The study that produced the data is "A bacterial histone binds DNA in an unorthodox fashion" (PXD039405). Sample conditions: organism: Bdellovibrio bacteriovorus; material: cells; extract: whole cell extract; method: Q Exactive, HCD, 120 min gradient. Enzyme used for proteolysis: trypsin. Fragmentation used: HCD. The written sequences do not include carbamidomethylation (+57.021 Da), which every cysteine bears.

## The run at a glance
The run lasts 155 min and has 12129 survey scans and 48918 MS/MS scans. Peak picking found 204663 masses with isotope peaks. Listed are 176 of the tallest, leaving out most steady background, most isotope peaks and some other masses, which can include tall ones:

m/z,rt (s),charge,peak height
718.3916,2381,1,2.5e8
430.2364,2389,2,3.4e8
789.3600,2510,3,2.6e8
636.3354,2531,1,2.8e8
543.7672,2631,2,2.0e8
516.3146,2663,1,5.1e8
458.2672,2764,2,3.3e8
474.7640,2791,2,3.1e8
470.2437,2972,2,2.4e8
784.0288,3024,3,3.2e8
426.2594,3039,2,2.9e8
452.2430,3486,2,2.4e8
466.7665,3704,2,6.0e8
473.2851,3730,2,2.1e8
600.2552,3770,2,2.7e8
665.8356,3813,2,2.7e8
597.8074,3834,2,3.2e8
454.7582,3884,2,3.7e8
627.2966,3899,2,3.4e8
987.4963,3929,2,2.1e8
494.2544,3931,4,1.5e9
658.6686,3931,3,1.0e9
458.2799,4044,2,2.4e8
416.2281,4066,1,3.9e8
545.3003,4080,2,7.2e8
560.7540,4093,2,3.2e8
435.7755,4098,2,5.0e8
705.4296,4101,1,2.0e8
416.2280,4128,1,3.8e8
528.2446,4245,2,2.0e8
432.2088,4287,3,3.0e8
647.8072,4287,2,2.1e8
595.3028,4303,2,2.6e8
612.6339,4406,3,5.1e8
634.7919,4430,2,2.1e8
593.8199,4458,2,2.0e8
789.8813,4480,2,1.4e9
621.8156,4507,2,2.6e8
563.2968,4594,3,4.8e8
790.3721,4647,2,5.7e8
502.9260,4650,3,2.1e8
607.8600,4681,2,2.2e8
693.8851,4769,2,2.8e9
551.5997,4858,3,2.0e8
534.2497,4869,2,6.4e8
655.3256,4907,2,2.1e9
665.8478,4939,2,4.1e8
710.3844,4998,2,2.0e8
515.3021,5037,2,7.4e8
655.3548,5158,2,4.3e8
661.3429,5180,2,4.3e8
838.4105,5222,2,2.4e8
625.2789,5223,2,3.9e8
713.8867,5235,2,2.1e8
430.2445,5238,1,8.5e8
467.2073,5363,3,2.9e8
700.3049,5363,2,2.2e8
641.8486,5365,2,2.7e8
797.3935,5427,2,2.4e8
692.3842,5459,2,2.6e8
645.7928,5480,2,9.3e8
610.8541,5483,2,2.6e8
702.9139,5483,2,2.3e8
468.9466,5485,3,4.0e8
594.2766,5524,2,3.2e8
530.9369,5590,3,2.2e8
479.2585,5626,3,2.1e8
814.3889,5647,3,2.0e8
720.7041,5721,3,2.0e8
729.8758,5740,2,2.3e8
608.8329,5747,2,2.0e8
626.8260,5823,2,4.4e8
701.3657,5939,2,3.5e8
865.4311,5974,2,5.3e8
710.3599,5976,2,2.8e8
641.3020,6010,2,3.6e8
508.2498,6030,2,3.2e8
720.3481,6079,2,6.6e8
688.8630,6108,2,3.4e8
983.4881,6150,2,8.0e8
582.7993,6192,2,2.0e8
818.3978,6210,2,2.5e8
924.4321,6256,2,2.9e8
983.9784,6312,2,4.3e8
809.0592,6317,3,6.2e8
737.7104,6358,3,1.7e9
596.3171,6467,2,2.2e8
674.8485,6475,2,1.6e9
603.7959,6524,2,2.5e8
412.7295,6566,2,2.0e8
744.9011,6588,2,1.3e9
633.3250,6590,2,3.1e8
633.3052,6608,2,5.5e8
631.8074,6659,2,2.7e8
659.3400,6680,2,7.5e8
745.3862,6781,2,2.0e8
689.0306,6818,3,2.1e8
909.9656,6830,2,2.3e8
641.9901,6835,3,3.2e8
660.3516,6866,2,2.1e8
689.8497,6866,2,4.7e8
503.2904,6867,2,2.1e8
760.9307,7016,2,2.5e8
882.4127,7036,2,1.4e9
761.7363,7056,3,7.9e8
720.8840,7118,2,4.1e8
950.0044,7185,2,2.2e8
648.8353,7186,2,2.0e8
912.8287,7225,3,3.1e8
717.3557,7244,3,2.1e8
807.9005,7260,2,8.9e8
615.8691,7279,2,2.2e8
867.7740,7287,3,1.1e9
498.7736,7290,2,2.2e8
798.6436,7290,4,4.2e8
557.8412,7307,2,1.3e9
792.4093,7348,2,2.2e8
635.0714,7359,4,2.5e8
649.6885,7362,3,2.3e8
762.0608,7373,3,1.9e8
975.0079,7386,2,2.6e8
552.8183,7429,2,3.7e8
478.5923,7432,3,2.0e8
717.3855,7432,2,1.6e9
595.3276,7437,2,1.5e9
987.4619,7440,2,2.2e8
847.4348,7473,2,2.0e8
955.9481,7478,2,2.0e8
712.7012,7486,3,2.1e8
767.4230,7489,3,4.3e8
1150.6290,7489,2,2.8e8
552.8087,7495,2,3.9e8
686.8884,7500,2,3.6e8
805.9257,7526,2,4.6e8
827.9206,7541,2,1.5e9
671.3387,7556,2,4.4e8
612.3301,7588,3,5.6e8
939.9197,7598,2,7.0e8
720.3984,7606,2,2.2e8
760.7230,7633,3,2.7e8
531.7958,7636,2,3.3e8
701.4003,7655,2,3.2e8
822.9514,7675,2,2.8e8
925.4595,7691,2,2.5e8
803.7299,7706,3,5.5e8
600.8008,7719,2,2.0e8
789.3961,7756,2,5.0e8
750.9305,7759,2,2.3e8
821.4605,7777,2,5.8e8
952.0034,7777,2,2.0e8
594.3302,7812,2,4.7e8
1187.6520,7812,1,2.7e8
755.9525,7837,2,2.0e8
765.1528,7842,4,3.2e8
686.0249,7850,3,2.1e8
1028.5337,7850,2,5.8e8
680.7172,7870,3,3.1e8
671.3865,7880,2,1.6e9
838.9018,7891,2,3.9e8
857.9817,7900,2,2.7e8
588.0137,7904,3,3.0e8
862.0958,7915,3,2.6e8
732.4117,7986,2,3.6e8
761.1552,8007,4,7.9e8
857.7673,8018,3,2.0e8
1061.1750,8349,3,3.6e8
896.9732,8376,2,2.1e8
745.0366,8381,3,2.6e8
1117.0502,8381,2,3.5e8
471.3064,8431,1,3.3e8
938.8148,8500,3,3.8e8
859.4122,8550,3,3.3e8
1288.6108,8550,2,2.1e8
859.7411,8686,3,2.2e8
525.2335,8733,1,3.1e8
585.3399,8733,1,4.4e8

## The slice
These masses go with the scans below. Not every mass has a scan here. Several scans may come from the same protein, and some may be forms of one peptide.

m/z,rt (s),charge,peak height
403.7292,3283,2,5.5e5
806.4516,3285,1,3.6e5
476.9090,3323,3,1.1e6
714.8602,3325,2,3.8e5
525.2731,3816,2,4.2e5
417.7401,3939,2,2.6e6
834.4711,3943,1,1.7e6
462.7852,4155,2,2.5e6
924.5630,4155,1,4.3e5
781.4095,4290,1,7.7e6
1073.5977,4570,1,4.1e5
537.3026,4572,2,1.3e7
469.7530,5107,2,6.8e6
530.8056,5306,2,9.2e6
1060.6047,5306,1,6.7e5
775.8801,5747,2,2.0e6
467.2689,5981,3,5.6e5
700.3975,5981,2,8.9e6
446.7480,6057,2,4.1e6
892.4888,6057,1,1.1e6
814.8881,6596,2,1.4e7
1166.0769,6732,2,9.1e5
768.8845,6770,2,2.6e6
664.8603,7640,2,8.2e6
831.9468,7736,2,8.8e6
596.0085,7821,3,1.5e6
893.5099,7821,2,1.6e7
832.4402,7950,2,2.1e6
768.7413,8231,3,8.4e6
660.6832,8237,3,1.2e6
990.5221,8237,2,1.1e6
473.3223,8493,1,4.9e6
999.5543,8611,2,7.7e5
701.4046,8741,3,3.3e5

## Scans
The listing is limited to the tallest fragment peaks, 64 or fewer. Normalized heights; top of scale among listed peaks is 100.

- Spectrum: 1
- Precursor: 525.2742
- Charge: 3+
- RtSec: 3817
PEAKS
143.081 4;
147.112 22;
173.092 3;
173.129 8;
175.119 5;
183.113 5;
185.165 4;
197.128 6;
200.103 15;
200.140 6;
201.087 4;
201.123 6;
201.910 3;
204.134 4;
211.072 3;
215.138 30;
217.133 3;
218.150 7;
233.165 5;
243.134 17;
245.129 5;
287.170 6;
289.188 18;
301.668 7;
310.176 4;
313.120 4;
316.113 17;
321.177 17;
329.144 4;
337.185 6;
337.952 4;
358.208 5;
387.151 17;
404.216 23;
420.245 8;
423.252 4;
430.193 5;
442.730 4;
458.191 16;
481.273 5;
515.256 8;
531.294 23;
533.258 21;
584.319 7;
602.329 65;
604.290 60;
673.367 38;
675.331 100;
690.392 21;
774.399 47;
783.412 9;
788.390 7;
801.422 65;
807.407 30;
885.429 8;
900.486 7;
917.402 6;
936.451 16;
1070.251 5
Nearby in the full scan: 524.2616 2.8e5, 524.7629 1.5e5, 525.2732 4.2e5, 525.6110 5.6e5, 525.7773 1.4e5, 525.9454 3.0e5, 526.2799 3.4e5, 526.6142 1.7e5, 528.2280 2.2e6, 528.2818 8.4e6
Leading candidate: unidentified

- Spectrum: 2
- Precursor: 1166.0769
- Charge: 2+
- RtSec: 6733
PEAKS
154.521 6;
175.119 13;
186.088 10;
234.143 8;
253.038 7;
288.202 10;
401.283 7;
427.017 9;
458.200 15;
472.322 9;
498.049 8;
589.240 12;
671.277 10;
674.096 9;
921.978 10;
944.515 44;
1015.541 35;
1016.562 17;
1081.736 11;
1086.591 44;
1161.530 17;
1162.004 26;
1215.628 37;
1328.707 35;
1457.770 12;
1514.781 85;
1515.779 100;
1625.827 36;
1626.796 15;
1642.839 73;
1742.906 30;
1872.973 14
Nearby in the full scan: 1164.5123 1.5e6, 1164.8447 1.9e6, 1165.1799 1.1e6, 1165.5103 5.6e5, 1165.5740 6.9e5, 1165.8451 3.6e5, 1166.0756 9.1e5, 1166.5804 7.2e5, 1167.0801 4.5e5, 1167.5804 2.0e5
Leading candidate: NASGQMVQGEIEAASQQEAIIR as its M+1 isotope, 99%
Protein: PilC bacterial type II secretion system protein (pilC, Q6MMW2)
Annotated peaks: y1 175.119, b2 186.088, y2 288.202, y3 401.283, b5 458.200, y4 472.322, b6 589.240, b7-NH3 671.277, y8 944.515, y9 1015.541, y10 1086.591, y11 1215.628, y12 1328.707, y13 1457.770, y14 1514.781, y14 iso1 1515.779, y15-NH3 1625.827, y15 1642.839, y17 1872.973

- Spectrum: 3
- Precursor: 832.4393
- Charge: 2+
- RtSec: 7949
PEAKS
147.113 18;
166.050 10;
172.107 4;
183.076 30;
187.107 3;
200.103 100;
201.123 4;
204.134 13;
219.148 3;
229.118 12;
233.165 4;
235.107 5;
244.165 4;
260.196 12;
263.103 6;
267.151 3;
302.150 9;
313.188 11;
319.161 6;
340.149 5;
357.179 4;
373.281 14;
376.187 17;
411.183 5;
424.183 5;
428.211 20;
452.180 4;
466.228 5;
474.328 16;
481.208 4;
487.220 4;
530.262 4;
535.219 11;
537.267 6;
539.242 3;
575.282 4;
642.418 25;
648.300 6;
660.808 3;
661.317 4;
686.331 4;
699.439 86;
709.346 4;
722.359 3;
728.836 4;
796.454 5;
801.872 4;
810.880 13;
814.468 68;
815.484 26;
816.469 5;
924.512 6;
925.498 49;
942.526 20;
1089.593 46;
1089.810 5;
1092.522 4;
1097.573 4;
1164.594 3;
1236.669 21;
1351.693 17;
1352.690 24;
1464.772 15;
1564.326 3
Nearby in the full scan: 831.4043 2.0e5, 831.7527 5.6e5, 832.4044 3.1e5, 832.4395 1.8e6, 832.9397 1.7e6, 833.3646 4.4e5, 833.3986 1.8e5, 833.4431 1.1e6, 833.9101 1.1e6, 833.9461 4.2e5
Leading candidate: AQLDFFQN[Deamidated]GPATLLK, 99%
Protein: Lipoprotein (Bd1261, Q6MNJ2)
Annotated peaks: y1 147.113, a2 172.107, b2-NH3 183.076, b2 200.103, LD-CO internal 201.123, LD internal 229.118, DF-CO internal 235.107, y2 260.196, DF internal 263.103, b3 313.188, QLD internal 357.179, y3 373.281, LDF internal 376.187, b4-NH3 411.183, b4 428.211, y4 474.328, b5 575.282, y6 642.418, y7 699.439, y8-H2O 796.454, y8 814.468, y9-H2O 924.512, y9-NH3 925.498, y9 942.526, y10 1089.593, y11 1236.669, y12 1351.693, y12 iso1 1352.690, y13 1464.772

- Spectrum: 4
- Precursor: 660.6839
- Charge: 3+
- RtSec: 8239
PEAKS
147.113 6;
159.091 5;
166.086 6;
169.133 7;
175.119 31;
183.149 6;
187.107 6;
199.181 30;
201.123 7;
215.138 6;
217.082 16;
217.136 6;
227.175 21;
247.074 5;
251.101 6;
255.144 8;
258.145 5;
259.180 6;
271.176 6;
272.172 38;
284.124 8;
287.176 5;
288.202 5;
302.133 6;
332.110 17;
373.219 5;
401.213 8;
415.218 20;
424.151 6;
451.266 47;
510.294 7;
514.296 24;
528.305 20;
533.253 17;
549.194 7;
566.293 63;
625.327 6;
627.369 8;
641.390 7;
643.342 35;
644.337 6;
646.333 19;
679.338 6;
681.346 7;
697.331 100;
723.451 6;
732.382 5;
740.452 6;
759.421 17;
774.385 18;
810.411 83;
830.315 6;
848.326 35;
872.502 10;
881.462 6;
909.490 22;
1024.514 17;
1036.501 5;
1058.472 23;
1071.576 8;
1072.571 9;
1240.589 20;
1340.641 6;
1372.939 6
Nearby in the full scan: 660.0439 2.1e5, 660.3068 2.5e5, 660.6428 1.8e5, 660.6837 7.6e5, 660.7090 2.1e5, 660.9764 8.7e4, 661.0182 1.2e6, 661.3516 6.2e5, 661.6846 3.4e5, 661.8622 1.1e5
Leading candidate: LIATELVSEDVLMDYIR, 99%
Protein: Uncharacterized protein (Bd3660, Q6MH93)
Annotated peaks: y1 175.119, VS internal 187.107, a2 199.181, SE internal 217.082, b2 227.175, MD internal 247.074, y2-NH3 271.176, ATE-H2O internal 284.124, y2 288.202, ATE internal 302.133, SED internal 332.110, IATE internal 415.218, y3 451.266, b5-H2O 510.294, b5 528.305, y4 566.293, b6 641.390, y5 697.331, b7 740.452, y6 810.411, y7 909.490, y8 1024.514, b10 1071.576, b10 iso1 1072.571, y10 1240.589

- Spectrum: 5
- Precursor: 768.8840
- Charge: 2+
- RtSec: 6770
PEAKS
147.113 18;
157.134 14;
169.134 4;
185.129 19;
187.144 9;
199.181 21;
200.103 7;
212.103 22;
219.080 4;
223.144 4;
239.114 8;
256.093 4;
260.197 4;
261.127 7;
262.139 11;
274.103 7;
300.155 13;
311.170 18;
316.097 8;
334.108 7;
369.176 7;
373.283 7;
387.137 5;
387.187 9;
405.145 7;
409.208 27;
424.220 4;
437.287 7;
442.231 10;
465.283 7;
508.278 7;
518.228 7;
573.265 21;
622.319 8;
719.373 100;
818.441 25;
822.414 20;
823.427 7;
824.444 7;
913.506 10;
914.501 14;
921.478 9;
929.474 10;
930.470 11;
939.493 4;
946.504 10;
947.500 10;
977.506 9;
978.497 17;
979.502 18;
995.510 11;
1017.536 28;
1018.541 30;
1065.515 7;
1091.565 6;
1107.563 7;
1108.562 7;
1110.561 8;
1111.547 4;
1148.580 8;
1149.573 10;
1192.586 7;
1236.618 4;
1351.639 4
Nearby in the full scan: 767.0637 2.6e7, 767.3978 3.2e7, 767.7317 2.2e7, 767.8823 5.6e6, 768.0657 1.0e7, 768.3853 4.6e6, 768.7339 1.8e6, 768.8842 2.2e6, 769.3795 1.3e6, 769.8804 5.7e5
Leading candidate: LADSMAQVPNVFDK as its M+2 isotope, 99%
Protein: PilC bacterial type II secretion system protein (pilC, Q6MMW2)
Annotated peaks: y1 147.113, a2 157.134, b2 185.129, AQ internal 200.103, PN internal 212.103, SM internal 219.080, ADS-H2O internal 256.093, y2 262.139, ADS internal 274.103, b3 300.155, VPN internal 311.170, DSM-H2O internal 316.097, DSM internal 334.108, b4-H2O 369.176, b4 387.187, ADSM internal 405.145, y3 409.208, y4 508.278, b5 518.228, PNVFD internal 573.265, y5 622.319, y6 719.373, y7 818.441, y8-NH3 929.474, y8-NH3 iso1 930.470, y8 946.504, y8 iso1 947.500, y9 1017.536, y9 iso1 1018.541, y10 1148.580

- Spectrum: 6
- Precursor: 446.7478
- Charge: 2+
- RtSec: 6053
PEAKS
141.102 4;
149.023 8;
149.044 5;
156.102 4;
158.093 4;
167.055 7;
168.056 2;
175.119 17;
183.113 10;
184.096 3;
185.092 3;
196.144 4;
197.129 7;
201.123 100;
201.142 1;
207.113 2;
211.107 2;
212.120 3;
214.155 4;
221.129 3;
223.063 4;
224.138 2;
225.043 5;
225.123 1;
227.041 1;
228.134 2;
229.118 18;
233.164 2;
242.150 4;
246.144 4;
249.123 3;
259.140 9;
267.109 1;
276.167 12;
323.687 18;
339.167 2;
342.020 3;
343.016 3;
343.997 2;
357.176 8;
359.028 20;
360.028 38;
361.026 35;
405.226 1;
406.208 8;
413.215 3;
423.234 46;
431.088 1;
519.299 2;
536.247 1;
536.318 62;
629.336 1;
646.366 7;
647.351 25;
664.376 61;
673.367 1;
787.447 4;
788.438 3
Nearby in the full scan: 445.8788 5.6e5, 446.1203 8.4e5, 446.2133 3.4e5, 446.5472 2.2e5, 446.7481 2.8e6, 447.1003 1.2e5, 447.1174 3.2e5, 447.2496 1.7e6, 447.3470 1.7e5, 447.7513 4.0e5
Leading candidate: DLQIFTR, 99%
Protein: PilC bacterial type II secretion system protein (pilC, Q6MMW2)
Annotated peaks: y1-NH3 158.093, y1 175.119, a2 201.123, b2-H2O 211.107, LQ-CO internal 214.155, FT-CO internal 221.129, b2 229.118, LQ internal 242.150, FT internal 249.123, y2-NH3 259.140, y2 276.167, y5-H2O 2+ 323.687, b3-H2O 339.167, b3 357.176, y3-H2O 405.226, y3-NH3 406.208, y3 423.234, y4 536.318, y5-H2O 646.366, y5-NH3 647.351, y5 664.376

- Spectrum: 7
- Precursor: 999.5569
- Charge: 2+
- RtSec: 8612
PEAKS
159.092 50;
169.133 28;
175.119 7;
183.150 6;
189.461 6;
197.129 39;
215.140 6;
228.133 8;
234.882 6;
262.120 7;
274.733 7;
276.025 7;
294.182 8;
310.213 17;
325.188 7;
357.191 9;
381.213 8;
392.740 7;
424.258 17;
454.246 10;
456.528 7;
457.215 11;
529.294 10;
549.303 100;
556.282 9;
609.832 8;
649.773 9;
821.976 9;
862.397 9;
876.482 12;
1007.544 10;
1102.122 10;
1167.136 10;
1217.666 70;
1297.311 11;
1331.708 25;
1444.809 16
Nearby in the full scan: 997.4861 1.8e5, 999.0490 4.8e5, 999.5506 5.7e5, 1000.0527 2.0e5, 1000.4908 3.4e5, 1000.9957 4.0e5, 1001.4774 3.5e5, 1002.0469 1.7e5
Leading candidate: IGWPVLNPLMDVLPASFK as its M+1 isotope, 99%
Protein: Uncharacterized protein (Bd3660, Q6MH93)
Annotated peaks: imm(W) 159.092, PV-CO internal 169.133, PV internal 197.129, LN internal 228.133, y2 294.182, PVL internal 310.213, LNP internal 325.188, b3 357.191, y3 381.213, PVLN internal 424.258, b4 454.246, PLMD internal 457.215, y5 549.303, PLMDV internal 556.282, y8 876.482, y11 1217.666, y12 1331.708, y13 1444.809

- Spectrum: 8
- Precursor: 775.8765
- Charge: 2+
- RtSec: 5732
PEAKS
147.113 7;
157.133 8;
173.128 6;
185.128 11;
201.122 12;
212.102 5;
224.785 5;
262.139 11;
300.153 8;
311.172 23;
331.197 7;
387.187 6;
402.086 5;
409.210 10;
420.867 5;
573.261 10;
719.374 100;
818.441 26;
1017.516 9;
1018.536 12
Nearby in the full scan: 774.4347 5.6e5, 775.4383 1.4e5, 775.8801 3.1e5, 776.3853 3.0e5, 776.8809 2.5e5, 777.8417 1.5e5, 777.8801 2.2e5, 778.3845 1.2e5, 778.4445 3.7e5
Leading candidate: LADSM[Oxidation]AQVPNVFDK, 99%
Protein: PilC bacterial type II secretion system protein (pilC, Q6MMW2)
Annotated peaks: y1 147.113, a2 157.133, b2 185.128, PN internal 212.102, y2 262.139, b3 300.153, VPN internal 311.172, b4 387.187, y3 409.210, y6 719.374, y7 818.441

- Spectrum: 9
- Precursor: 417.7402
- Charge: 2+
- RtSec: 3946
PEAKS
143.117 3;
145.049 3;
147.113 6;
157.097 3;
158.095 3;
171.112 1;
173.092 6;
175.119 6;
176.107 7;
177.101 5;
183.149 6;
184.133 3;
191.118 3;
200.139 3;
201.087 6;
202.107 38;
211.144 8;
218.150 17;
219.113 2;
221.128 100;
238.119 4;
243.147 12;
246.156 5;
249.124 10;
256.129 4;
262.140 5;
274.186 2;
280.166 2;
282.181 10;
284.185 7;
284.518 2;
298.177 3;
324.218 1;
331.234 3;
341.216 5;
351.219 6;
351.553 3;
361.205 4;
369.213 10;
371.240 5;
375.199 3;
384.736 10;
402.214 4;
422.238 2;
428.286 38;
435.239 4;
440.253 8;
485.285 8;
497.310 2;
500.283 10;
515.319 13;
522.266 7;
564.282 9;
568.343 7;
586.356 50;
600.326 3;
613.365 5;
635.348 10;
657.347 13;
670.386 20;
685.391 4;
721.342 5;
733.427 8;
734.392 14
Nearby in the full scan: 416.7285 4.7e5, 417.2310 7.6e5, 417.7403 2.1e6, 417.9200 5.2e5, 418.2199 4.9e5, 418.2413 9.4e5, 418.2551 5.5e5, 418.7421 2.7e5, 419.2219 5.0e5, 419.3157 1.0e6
Leading candidate: TFASPLAK, 99%
Protein: PilC bacterial type II secretion system protein (pilC, Q6MMW2)
Annotated peaks: y1 147.113, PL-CO internal 183.149, FA-CO internal 191.118, y2-H2O 200.139, PL internal 211.144, y2 218.150, FA internal 219.113, a2 221.128, ASP-H2O internal 238.119, b2 249.124, ASP internal 256.129, SPL-H2O internal 280.166, PLA internal 282.181, SPL internal 298.177, y3 331.234, ASPL internal 369.213, y4 428.286, y5-H2O 497.310, y5 515.319, y6-H2O 568.343, y6 586.356, y7 733.427

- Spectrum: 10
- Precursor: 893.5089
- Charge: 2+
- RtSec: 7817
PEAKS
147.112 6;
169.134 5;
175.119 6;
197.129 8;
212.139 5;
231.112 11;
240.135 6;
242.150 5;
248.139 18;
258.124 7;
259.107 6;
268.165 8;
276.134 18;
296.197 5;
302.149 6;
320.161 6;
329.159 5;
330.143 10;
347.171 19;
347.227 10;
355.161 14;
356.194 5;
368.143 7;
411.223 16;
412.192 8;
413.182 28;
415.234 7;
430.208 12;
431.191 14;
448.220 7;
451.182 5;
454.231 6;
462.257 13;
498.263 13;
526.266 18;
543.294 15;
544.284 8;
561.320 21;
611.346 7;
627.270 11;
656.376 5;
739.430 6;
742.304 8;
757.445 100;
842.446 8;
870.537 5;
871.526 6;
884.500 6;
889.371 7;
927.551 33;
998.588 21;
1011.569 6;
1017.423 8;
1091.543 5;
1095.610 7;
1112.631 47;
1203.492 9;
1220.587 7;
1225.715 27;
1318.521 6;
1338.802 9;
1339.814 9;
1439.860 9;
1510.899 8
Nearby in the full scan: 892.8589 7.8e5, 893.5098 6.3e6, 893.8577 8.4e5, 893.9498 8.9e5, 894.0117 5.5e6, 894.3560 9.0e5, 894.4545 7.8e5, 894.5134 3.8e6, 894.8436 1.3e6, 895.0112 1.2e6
Leading candidate: QFATLINAGIPVVDSLK, 99%
Protein: PilC bacterial type II secretion system protein (pilC, Q6MMW2)
Annotated peaks: y1 147.112, PV-CO internal 169.134, PV internal 197.129, AGI internal 242.150, a2 248.139, b2-H2O 258.124, b2-NH3 259.107, GIP internal 268.165, b2 276.134, PVV internal 296.197, FAT-H2O internal 302.149, FAT internal 320.161, b3-H2O 329.159, b3-NH3 330.143, b3 347.171, y3 347.227, INAG internal 356.194, PVVD internal 411.223, b4-H2O 430.208, b4-NH3 431.191, b4 448.220, y4 462.257, b5-H2O 543.294, b5-NH3 544.284, y5 561.320, b6-H2O 656.376, y7-H2O 739.430, y7 757.445, b8-NH3 842.446, y8 870.537, precursor-H2O 2+ 884.500, y9 927.551, y10 998.588, b10-H2O 1011.569, y11-NH3 1095.610, y11 1112.631, y13 1338.802, y13 iso1 1339.814, y14 1439.860, y15 1510.899

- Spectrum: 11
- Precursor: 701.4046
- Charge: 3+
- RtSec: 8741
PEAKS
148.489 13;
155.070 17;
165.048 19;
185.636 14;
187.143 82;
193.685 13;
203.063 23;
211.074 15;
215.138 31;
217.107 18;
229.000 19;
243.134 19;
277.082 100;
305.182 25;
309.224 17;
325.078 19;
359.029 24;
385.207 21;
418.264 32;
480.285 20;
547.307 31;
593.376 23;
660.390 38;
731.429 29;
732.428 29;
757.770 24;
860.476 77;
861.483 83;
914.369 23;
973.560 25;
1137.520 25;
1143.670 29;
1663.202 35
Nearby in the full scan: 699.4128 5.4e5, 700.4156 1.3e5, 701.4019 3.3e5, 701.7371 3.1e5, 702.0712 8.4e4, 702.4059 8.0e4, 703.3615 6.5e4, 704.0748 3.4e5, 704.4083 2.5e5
Leading candidate: TLSTLLSSGVGLIEAIEISAK, 90%
Protein: PilC bacterial type II secretion system protein (pilC, Q6MMW2)
Annotated peaks: a2 187.143, b2 215.138, IE internal 243.134, y3 305.182, b4-H2O 385.207, y4 418.264, y5 547.307, y6 660.390, y7 731.429, b9 860.476, b9 iso1 861.483, y9 973.560, y11 1143.670

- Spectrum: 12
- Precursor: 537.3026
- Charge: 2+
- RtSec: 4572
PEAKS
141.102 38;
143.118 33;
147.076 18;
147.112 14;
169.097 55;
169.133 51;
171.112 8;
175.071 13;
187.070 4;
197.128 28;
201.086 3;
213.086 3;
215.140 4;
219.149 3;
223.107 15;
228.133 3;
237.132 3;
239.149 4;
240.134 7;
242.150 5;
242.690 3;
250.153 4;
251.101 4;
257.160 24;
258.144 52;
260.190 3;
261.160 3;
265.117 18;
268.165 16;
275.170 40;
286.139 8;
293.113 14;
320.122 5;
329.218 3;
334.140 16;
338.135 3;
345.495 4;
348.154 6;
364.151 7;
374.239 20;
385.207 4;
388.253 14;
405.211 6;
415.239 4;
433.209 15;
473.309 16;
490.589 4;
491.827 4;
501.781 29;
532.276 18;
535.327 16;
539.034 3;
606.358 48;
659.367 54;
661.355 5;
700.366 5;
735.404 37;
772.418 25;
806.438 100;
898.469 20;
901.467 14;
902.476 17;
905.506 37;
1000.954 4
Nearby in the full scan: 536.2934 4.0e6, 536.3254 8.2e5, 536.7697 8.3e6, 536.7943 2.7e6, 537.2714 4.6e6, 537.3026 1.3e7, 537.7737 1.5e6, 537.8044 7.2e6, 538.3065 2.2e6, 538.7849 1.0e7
Leading candidate: APVFGEVVQK, 99%
Protein: PilC bacterial type II secretion system protein (pilC, Q6MMW2)
Annotated peaks: a2 141.102, y1 147.112, b2 169.097, PV-CO internal 169.133, GE internal 187.070, PV internal 197.128, VQ internal 228.133, b3-H2O 250.153, y2-H2O 257.160, y2-NH3 258.144, b3 268.165, y2 275.170, GEV internal 286.139, FGE internal 334.140, y3 374.239, GEVV internal 385.207, VFGE internal 433.209, y4 473.309, y9 2+ 501.781, y6 659.367, b7 700.366, y7 806.438, y8 905.506

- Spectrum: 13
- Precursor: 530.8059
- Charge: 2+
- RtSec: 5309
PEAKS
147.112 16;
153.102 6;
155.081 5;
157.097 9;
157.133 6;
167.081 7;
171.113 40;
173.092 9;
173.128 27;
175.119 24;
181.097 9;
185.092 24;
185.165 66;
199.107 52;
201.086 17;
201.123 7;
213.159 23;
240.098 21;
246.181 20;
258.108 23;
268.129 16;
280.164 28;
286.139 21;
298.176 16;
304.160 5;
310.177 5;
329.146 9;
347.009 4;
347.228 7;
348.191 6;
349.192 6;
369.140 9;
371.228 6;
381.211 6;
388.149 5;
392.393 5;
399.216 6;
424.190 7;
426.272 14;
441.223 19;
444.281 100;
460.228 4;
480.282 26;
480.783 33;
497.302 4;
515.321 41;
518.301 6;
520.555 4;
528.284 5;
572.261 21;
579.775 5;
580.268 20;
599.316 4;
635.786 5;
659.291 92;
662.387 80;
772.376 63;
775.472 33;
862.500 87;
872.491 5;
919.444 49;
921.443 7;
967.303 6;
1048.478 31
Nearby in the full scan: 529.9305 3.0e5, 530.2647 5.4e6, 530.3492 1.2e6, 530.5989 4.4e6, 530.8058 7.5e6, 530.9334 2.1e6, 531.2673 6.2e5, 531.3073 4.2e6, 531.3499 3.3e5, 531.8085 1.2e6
Leading candidate: TPSLFAPTVK, 99%
Protein: PilC bacterial type II secretion system protein (pilC, Q6MMW2)
Annotated peaks: y1 147.112, PS-CO internal 157.097, PS-H2O internal 167.081, a2 171.113, SL-CO internal 173.128, b2-H2O 181.097, PS internal 185.092, b2 199.107, SL internal 201.123, y2 246.181, b3-H2O 268.129, PSL-H2O internal 280.164, b3 286.139, PSL internal 298.176, y3 347.228, SLF internal 348.191, b4-H2O 381.211, y4-H2O 426.272, y4 444.281, y9 2+ 480.282, y5-H2O 497.302, y5 515.321, b5-H2O 528.284, b6-H2O 599.316, y6 662.387, y7 775.472, y8 862.500
Probable second peptide in the scan: VLAEQEFLSMHER, 3+, precursor 530.26. Ions: y1 175.119, b2 213.159, y2 304.160, y3 441.223, y4 572.261, y5 659.291, y6 772.376, y7 919.444

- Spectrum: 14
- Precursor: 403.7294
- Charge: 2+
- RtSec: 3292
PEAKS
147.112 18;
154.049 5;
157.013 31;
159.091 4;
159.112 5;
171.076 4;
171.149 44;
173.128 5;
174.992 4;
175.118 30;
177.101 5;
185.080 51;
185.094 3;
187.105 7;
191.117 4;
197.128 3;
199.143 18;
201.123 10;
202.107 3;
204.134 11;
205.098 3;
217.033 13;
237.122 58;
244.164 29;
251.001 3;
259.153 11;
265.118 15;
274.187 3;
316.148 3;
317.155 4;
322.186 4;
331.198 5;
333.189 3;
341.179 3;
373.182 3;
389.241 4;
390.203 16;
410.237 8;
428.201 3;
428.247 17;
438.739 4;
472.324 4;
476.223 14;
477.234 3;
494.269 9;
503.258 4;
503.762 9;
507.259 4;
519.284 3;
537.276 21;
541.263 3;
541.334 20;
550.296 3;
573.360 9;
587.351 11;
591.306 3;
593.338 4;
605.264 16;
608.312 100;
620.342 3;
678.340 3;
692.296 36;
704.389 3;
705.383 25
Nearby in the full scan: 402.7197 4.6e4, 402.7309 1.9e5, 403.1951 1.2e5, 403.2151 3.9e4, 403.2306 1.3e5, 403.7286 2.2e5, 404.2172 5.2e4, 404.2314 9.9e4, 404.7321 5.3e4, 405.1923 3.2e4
Leading candidate: VVAFGASR, 98%
Protein: PilC bacterial type II secretion system protein (pilC, Q6MMW2)
Annotated peaks: a2 171.149, y1 175.118, b2 199.143, y3 333.189, y4-NH3 373.182, y5 537.276, y6 608.312

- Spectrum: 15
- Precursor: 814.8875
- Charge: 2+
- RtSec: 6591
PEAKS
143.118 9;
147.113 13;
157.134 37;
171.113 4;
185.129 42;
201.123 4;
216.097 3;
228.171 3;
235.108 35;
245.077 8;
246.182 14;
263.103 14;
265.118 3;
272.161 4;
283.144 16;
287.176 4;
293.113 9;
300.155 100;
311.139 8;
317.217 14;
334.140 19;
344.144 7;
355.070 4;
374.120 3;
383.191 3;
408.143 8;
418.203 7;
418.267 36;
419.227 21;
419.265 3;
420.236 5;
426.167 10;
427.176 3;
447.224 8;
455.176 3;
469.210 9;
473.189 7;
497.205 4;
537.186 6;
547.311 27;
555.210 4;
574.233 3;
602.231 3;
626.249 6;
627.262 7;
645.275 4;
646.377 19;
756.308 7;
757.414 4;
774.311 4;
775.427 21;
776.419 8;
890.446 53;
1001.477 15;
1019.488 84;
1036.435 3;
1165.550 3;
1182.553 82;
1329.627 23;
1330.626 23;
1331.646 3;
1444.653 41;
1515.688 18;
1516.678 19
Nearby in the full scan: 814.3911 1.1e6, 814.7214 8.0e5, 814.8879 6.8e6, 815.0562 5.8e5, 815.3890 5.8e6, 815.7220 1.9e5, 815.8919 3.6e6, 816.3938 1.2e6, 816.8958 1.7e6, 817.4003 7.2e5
Leading candidate: IADFYEDEVETAVK, 99%
Protein: PilC bacterial type II secretion system protein (pilC, Q6MMW2)
Annotated peaks: AV-CO internal 143.118, y1 147.113, a2 157.134, AV internal 171.113, b2 185.129, y2-H2O 228.171, DF-CO internal 235.108, ED internal 245.077, y2 246.182, DF internal 263.103, YE-CO internal 265.118, a3 272.161, FY-CO internal 283.144, YE internal 293.113, b3 300.155, FY internal 311.139, y3 317.217, ADF internal 334.140, DEV internal 344.144, EDE internal 374.120, YED internal 408.143, y4 418.267, a4 419.227, DFY internal 426.167, b4 447.224, EDEV internal 473.189, ADFY internal 497.205, YEDE internal 537.186, y5 547.311, DFYE internal 555.210, y6 646.377, y7-H2O 757.414, y7 775.427, y8 890.446, y9-H2O 1001.477, y9 1019.488, y10 1182.553, y11 1329.627, y11 iso1 1330.626, y12 1444.653, y13 1515.688, y13 iso1 1516.678

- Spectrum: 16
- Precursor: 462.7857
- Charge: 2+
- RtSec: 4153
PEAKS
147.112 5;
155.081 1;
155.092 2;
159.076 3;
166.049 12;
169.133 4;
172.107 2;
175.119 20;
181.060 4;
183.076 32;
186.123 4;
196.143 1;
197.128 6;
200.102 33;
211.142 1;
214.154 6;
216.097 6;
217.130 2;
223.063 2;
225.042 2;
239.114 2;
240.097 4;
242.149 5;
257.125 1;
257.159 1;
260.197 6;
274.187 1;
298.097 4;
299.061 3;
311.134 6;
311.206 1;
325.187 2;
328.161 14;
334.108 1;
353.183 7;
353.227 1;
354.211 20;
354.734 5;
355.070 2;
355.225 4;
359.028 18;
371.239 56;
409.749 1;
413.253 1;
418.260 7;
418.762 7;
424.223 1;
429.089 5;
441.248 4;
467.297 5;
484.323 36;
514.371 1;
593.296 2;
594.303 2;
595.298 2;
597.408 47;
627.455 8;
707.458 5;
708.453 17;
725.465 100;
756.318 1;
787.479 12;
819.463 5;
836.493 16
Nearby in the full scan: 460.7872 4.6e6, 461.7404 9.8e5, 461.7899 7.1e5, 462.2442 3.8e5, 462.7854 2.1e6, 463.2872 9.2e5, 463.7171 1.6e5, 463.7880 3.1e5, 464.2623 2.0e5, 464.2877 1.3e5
Leading candidate: AQQLLPVR, 99%
Protein: PilC bacterial type II secretion system protein (pilC, Q6MMW2)
Annotated peaks: PV-CO internal 169.133, a2 172.107, y1 175.119, b2-NH3 183.076, PV internal 197.128, b2 200.102, LP internal 211.142, QL-CO internal 214.154, QL internal 242.149, QQ internal 257.125, y2-NH3 257.159, y2 274.187, b3-NH3 311.134, b3 328.161, y3-H2O 353.227, y3-NH3 354.211, y3 371.239, a4 413.253, b4-NH3 424.223, b4 441.248, y4-NH3 467.297, y4 484.323, y5 597.408, y6 725.465, y7-NH3 836.493

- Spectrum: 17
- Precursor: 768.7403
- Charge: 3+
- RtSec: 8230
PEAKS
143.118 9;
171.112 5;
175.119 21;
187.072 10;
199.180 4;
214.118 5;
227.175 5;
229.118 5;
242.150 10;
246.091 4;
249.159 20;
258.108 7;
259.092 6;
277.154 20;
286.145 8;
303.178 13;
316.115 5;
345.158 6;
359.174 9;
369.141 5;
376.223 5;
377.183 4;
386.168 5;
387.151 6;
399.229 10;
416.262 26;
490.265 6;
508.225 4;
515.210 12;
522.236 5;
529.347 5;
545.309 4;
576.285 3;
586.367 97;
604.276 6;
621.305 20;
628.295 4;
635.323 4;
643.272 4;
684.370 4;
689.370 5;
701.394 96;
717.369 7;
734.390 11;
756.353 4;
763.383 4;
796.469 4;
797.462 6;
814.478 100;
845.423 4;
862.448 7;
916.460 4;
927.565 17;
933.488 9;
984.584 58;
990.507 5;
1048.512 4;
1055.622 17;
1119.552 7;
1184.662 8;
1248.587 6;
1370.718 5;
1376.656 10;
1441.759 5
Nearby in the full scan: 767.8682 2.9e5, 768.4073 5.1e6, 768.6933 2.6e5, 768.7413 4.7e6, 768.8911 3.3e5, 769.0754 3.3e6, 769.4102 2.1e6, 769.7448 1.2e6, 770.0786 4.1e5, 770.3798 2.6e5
Leading candidate: LYVNMIQAGEEAGILDGILQR as its M+1 isotope, 99%
Protein: PilC bacterial type II secretion system protein (pilC, Q6MMW2)
Annotated peaks: GI-CO internal 143.118, GI internal 171.112, y1 175.119, GE internal 187.072, IL-CO internal 199.180, VN internal 214.118, IL internal 227.175, LD internal 229.118, IQ internal 242.150, NM internal 246.091, a2 249.159, AGE internal 258.108, EE internal 259.092, b2 277.154, y2 303.178, GEE internal 316.115, VNM internal 345.158, NMI internal 359.174, b3 376.223, YVN internal 377.183, QAGE internal 386.168, AGEE internal 387.151, y3 416.262, b4 490.265, YVNM internal 508.225, y4 529.347, y5 586.367, b5-NH3 604.276, b5 621.305, y6-NH3 684.370, y6 701.394, b6-NH3 717.369, b6 734.390, y7-H2O 796.469, y7 814.478, b7-NH3 845.423, b7 862.448, b8-NH3 916.460, y8 927.565, b8 933.488, y9 984.584, b9 990.507, y10 1055.622, b10 1119.552, y11 1184.662, b11 1248.587, y13 1370.718, b13 1376.656, y14 1441.759

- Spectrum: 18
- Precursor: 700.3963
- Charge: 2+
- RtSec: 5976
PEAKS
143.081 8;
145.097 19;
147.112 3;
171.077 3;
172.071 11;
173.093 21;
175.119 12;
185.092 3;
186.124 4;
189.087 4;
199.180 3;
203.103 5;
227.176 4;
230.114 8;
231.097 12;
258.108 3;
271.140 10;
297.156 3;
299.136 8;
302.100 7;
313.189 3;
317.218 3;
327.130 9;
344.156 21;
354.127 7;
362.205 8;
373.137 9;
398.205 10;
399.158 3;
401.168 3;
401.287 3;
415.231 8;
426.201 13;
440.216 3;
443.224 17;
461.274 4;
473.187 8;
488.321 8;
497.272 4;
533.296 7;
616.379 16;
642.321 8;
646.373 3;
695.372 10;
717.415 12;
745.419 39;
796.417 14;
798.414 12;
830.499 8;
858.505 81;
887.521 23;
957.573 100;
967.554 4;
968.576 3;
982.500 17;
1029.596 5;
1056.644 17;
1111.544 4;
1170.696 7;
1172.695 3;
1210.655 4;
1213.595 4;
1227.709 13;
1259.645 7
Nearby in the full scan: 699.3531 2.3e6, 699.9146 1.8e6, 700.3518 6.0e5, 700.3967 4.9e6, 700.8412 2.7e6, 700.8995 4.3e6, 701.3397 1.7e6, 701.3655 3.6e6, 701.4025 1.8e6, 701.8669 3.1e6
Leading candidate: TAGNVVIEQSLLR, 99%
Protein: PilC bacterial type II secretion system protein (pilC, Q6MMW2)
Annotated peaks: a2 145.097, GN internal 172.071, b2 173.093, y1 175.119, LL-CO internal 199.180, LL internal 227.176, b3 230.114, GNV internal 271.140, NVV internal 313.189, b4-NH3 327.130, b4 344.156, y3 401.287, a5 415.231, b5-NH3 426.201, b5 443.224, y4 488.321, y5 616.379, y6 745.419, y7 858.505, y8 957.573, y9 1056.644, y10 1170.696, y11 1227.709
Probable second peptide in the scan: AADDAAGLAISEGLK, 2+, precursor 701.37. Ions: b2 143.081, y1 147.112, b3 258.108, y3 317.218, b4 373.137, y5 533.296, y6 646.373, y7 717.415, y8 830.499, y9 887.521, y11 1029.596, y13 1259.645

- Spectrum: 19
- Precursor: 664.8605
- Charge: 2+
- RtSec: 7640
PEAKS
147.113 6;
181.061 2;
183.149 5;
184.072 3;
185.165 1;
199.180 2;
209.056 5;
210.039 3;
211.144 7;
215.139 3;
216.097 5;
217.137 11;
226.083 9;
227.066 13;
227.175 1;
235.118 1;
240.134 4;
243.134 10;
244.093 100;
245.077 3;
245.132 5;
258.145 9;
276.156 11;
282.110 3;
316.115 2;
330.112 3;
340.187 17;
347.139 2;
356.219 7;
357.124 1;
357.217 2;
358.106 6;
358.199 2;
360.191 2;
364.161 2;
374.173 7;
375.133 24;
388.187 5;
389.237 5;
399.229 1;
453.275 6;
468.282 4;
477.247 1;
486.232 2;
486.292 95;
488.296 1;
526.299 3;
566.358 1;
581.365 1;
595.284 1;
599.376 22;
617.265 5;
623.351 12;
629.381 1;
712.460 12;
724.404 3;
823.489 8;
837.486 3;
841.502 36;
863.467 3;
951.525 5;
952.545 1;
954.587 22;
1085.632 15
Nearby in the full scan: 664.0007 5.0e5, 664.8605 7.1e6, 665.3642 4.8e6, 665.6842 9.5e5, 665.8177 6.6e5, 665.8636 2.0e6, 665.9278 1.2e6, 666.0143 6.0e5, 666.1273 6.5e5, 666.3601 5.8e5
Leading candidate: DQMIEILPLEK, 99%
Protein: Lipoprotein (Bd1261, Q6MNJ2)
Annotated peaks: y1 147.113, LP-CO internal 183.149, IL-CO internal 199.180, LP internal 211.144, IE-CO internal 215.139, a2 216.097, MI-CO internal 217.137, b2-H2O 226.083, b2-NH3 227.066, IL internal 227.175, IE internal 243.134, b2 244.093, MI internal 245.132, y2-H2O 258.145, y2 276.156, PLE internal 340.187, a3 347.139, IEI internal 356.219, b3-H2O 357.124, b3-NH3 358.106, MIE internal 374.173, b3 375.133, y3 389.237, EILP internal 453.275, y4-H2O 468.282, y4 486.292, y5-H2O 581.365, y5 599.376, b5 617.265, y6 712.460, y7-H2O 823.489, y7 841.502, y8 954.587, y9 1085.632

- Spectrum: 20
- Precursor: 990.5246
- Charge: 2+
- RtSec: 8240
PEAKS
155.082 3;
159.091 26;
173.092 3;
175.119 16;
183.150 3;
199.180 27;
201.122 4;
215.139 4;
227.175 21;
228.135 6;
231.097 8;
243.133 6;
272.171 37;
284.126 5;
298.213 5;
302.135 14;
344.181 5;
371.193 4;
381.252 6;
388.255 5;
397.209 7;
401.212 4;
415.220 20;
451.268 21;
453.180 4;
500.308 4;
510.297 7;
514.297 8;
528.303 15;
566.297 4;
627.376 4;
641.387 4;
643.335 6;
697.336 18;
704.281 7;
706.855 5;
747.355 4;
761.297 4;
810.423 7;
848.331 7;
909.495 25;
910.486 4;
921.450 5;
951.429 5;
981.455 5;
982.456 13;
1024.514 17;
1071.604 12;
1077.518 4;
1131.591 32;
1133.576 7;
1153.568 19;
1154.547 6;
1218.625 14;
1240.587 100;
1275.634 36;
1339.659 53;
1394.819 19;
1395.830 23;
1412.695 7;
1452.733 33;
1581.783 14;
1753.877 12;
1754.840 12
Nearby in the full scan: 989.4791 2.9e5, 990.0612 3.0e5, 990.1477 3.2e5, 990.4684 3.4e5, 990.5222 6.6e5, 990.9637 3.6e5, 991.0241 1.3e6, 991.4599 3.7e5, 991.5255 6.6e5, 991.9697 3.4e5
The same neutral mass as scan 4, at another charge and at about the same time. Shared peaks include that scan's y1, y3, y4, y5, y6, y7, y8 and y10.
Leading candidate: LIATELVSEDVLMDYIR, 99%
Protein: Uncharacterized protein (Bd3660, Q6MH93)
Annotated peaks: AT-H2O internal 155.082, AT internal 173.092, y1 175.119, a2 199.180, EL-CO internal 215.139, b2 227.175, TE internal 231.097, EL internal 243.133, ATE-H2O internal 284.126, b3 298.213, ATE internal 302.135, TEL internal 344.181, b4-H2O 381.252, IATE internal 415.220, y3 451.268, a5 500.308, b5-H2O 510.297, b5 528.303, y4 566.297, b6 641.387, y5 697.336, y6 810.423, y7 909.495, y8 1024.514, y9 1153.568, y10 1240.587, y11 1339.659, y12 1452.733, y13 1581.783, y15 1753.877

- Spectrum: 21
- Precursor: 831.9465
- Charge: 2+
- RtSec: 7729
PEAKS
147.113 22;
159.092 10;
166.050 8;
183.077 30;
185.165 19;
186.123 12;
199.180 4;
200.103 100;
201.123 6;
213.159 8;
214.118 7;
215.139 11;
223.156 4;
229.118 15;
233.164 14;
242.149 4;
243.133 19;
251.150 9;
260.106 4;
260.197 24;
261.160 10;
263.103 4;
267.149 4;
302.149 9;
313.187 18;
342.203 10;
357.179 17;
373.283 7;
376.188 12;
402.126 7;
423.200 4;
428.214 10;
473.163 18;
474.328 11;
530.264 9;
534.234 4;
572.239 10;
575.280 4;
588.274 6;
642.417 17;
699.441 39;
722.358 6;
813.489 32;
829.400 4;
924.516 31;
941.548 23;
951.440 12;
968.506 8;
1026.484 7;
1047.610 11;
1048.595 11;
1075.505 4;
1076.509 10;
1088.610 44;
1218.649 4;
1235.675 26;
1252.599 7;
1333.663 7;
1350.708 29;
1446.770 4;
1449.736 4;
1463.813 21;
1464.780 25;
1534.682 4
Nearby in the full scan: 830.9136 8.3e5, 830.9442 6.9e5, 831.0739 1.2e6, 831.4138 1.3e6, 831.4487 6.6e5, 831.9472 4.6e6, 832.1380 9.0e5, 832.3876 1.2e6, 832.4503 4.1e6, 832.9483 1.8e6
Compared with scan 3, this peptide measures about 0.99 Da lighter. The peaks in common include scan 3's b4, b5, y1, y2, y3, y4, y6 and y7. Moved by the same mass: scan 3's y8 to 813.489, y9 to 941.548, y10 to 1088.610, y11 to 1235.675, y12 to 1350.708.
Leading candidate: AQLDFFQNGPATLLK, 99%
Protein: Lipoprotein (Bd1261, Q6MNJ2)
Annotated peaks: y1 147.113, b2-NH3 183.077, b2 200.103, LD-CO internal 201.123, TL internal 215.139, LD internal 229.118, QL internal 242.149, y2 260.197, DF internal 263.103, b3 313.187, QLD internal 357.179, y3 373.283, LDF internal 376.188, FFQ internal 423.200, b4 428.214, y4 474.328, b5 575.280, y6 642.417, y7 699.441, b6 722.358, y8 813.489, y9-NH3 924.516, y9 941.548, y10 1088.610, y11-NH3 1218.649, y11 1235.675, y12-NH3 1333.663, y12 1350.708, y13-NH3 1446.770

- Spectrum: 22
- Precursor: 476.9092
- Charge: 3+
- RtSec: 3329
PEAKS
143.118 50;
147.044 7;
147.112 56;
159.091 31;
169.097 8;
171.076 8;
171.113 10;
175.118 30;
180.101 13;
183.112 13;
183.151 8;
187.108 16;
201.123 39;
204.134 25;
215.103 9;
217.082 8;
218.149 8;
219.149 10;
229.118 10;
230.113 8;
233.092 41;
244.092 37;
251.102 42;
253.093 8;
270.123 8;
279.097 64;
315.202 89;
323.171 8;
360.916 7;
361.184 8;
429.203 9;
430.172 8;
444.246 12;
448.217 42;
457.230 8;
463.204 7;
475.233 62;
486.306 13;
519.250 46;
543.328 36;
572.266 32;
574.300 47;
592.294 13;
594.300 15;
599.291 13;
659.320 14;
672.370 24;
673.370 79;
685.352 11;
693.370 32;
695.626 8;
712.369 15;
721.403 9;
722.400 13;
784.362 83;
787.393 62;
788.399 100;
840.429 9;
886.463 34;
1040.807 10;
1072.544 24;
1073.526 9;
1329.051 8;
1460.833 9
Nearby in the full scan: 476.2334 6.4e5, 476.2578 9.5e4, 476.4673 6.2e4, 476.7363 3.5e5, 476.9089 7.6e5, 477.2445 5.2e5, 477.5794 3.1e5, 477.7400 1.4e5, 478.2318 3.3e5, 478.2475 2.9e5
Leading candidate: IDQWVDEGPNKK, 99%
Protein: Lipoprotein (Bd1261, Q6MNJ2)
Annotated peaks: y1 147.112, imm(W) 159.091, a2 201.123, b2 229.118, DQW internal 430.172, y4 486.306, y5 543.328, y10-NH3 2+ 592.294, y6 672.370, y7 787.393, y8 886.463, y9 1072.544
Probable second peptide in the scan: YDVVCPAK, 2+, precursor 476.23. Ions: y2 218.149, b2 279.097, y3 315.202, y4 475.233, y5 574.300, y6 673.370, y7 788.399

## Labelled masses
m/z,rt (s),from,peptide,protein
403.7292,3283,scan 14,VVAFGASR,pilC
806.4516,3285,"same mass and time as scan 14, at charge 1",VVAFGASR,pilC
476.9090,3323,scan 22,IDQWVDEGPNKK,Lipoprotein (Q6MNJ2)
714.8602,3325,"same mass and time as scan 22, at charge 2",IDQWVDEGPNKK,Lipoprotein (Q6MNJ2)
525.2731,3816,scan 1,unassigned,-
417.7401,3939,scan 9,TFASPLAK,pilC
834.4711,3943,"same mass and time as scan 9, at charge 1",TFASPLAK,pilC
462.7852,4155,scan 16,AQQLLPVR,pilC
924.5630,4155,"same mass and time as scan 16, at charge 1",AQQLLPVR,pilC
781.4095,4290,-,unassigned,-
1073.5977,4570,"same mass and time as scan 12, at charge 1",APVFGEVVQK,pilC
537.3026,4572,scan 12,APVFGEVVQK,pilC
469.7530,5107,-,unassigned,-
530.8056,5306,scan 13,TPSLFAPTVK,pilC
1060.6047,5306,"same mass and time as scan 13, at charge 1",TPSLFAPTVK,pilC
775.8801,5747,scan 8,LADSM[Oxidation]AQVPNVFDK,pilC
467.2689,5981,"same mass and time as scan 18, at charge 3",TAGNVVIEQSLLR,pilC
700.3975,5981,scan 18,TAGNVVIEQSLLR,pilC
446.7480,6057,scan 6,DLQIFTR,pilC
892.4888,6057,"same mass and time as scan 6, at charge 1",DLQIFTR,pilC
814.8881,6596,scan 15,IADFYEDEVETAVK,pilC
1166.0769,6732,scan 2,NASGQMVQGEIEAASQQEAIIR as its M+1 isotope,pilC
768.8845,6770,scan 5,LADSMAQVPNVFDK as its M+2 isotope,pilC
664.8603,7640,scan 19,DQMIEILPLEK,Lipoprotein (Q6MNJ2)
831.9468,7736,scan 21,AQLDFFQNGPATLLK,Lipoprotein (Q6MNJ2)
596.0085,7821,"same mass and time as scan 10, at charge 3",QFATLINAGIPVVDSLK,pilC
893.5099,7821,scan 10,QFATLINAGIPVVDSLK,pilC
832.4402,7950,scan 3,AQLDFFQN[Deamidated]GPATLLK,Lipoprotein (Q6MNJ2)
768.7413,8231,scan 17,LYVNMIQAGEEAGILDGILQR as its M+1 isotope,pilC
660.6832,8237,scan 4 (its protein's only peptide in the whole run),LIATELVSEDVLMDYIR,Uncharacterized protein (Q6MH93) (rests on one peptide)
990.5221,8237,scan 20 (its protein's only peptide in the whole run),LIATELVSEDVLMDYIR,Uncharacterized protein (Q6MH93) (rests on one peptide)
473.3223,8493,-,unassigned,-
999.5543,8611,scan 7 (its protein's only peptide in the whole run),IGWPVLNPLMDVLPASFK as its M+1 isotope,Uncharacterized protein (Q6MH93) (rests on one peptide)
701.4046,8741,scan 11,TLSTLLSSGVGLIEAIEISAK,pilC

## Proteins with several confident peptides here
- Scans 2, 5, 6, 8, 9, 10, 11, 12, 13, 14, 15, 16, 17 and 18: 13 peptides of PilC bacterial type II secretion system protein (pilC, Q6MMW2). These scans cover residues 10-31, 34-49, 55-64, 67-90, 118-152, 259-268, 277-310, 320-327 and 355-368 of its 405 residues.
- Scans 3, 19, 21 and 22: 3 peptides of Lipoprotein (Bd1261, Q6MNJ2). These scans cover residues 102-116, 139-150 and 154-164 of its 166 residues.
- Scans 4, 7 and 20: 2 peptides of Uncharacterized protein (Bd3660, Q6MH93). These scans cover residues 78-95 and 105-121 of its 296 residues.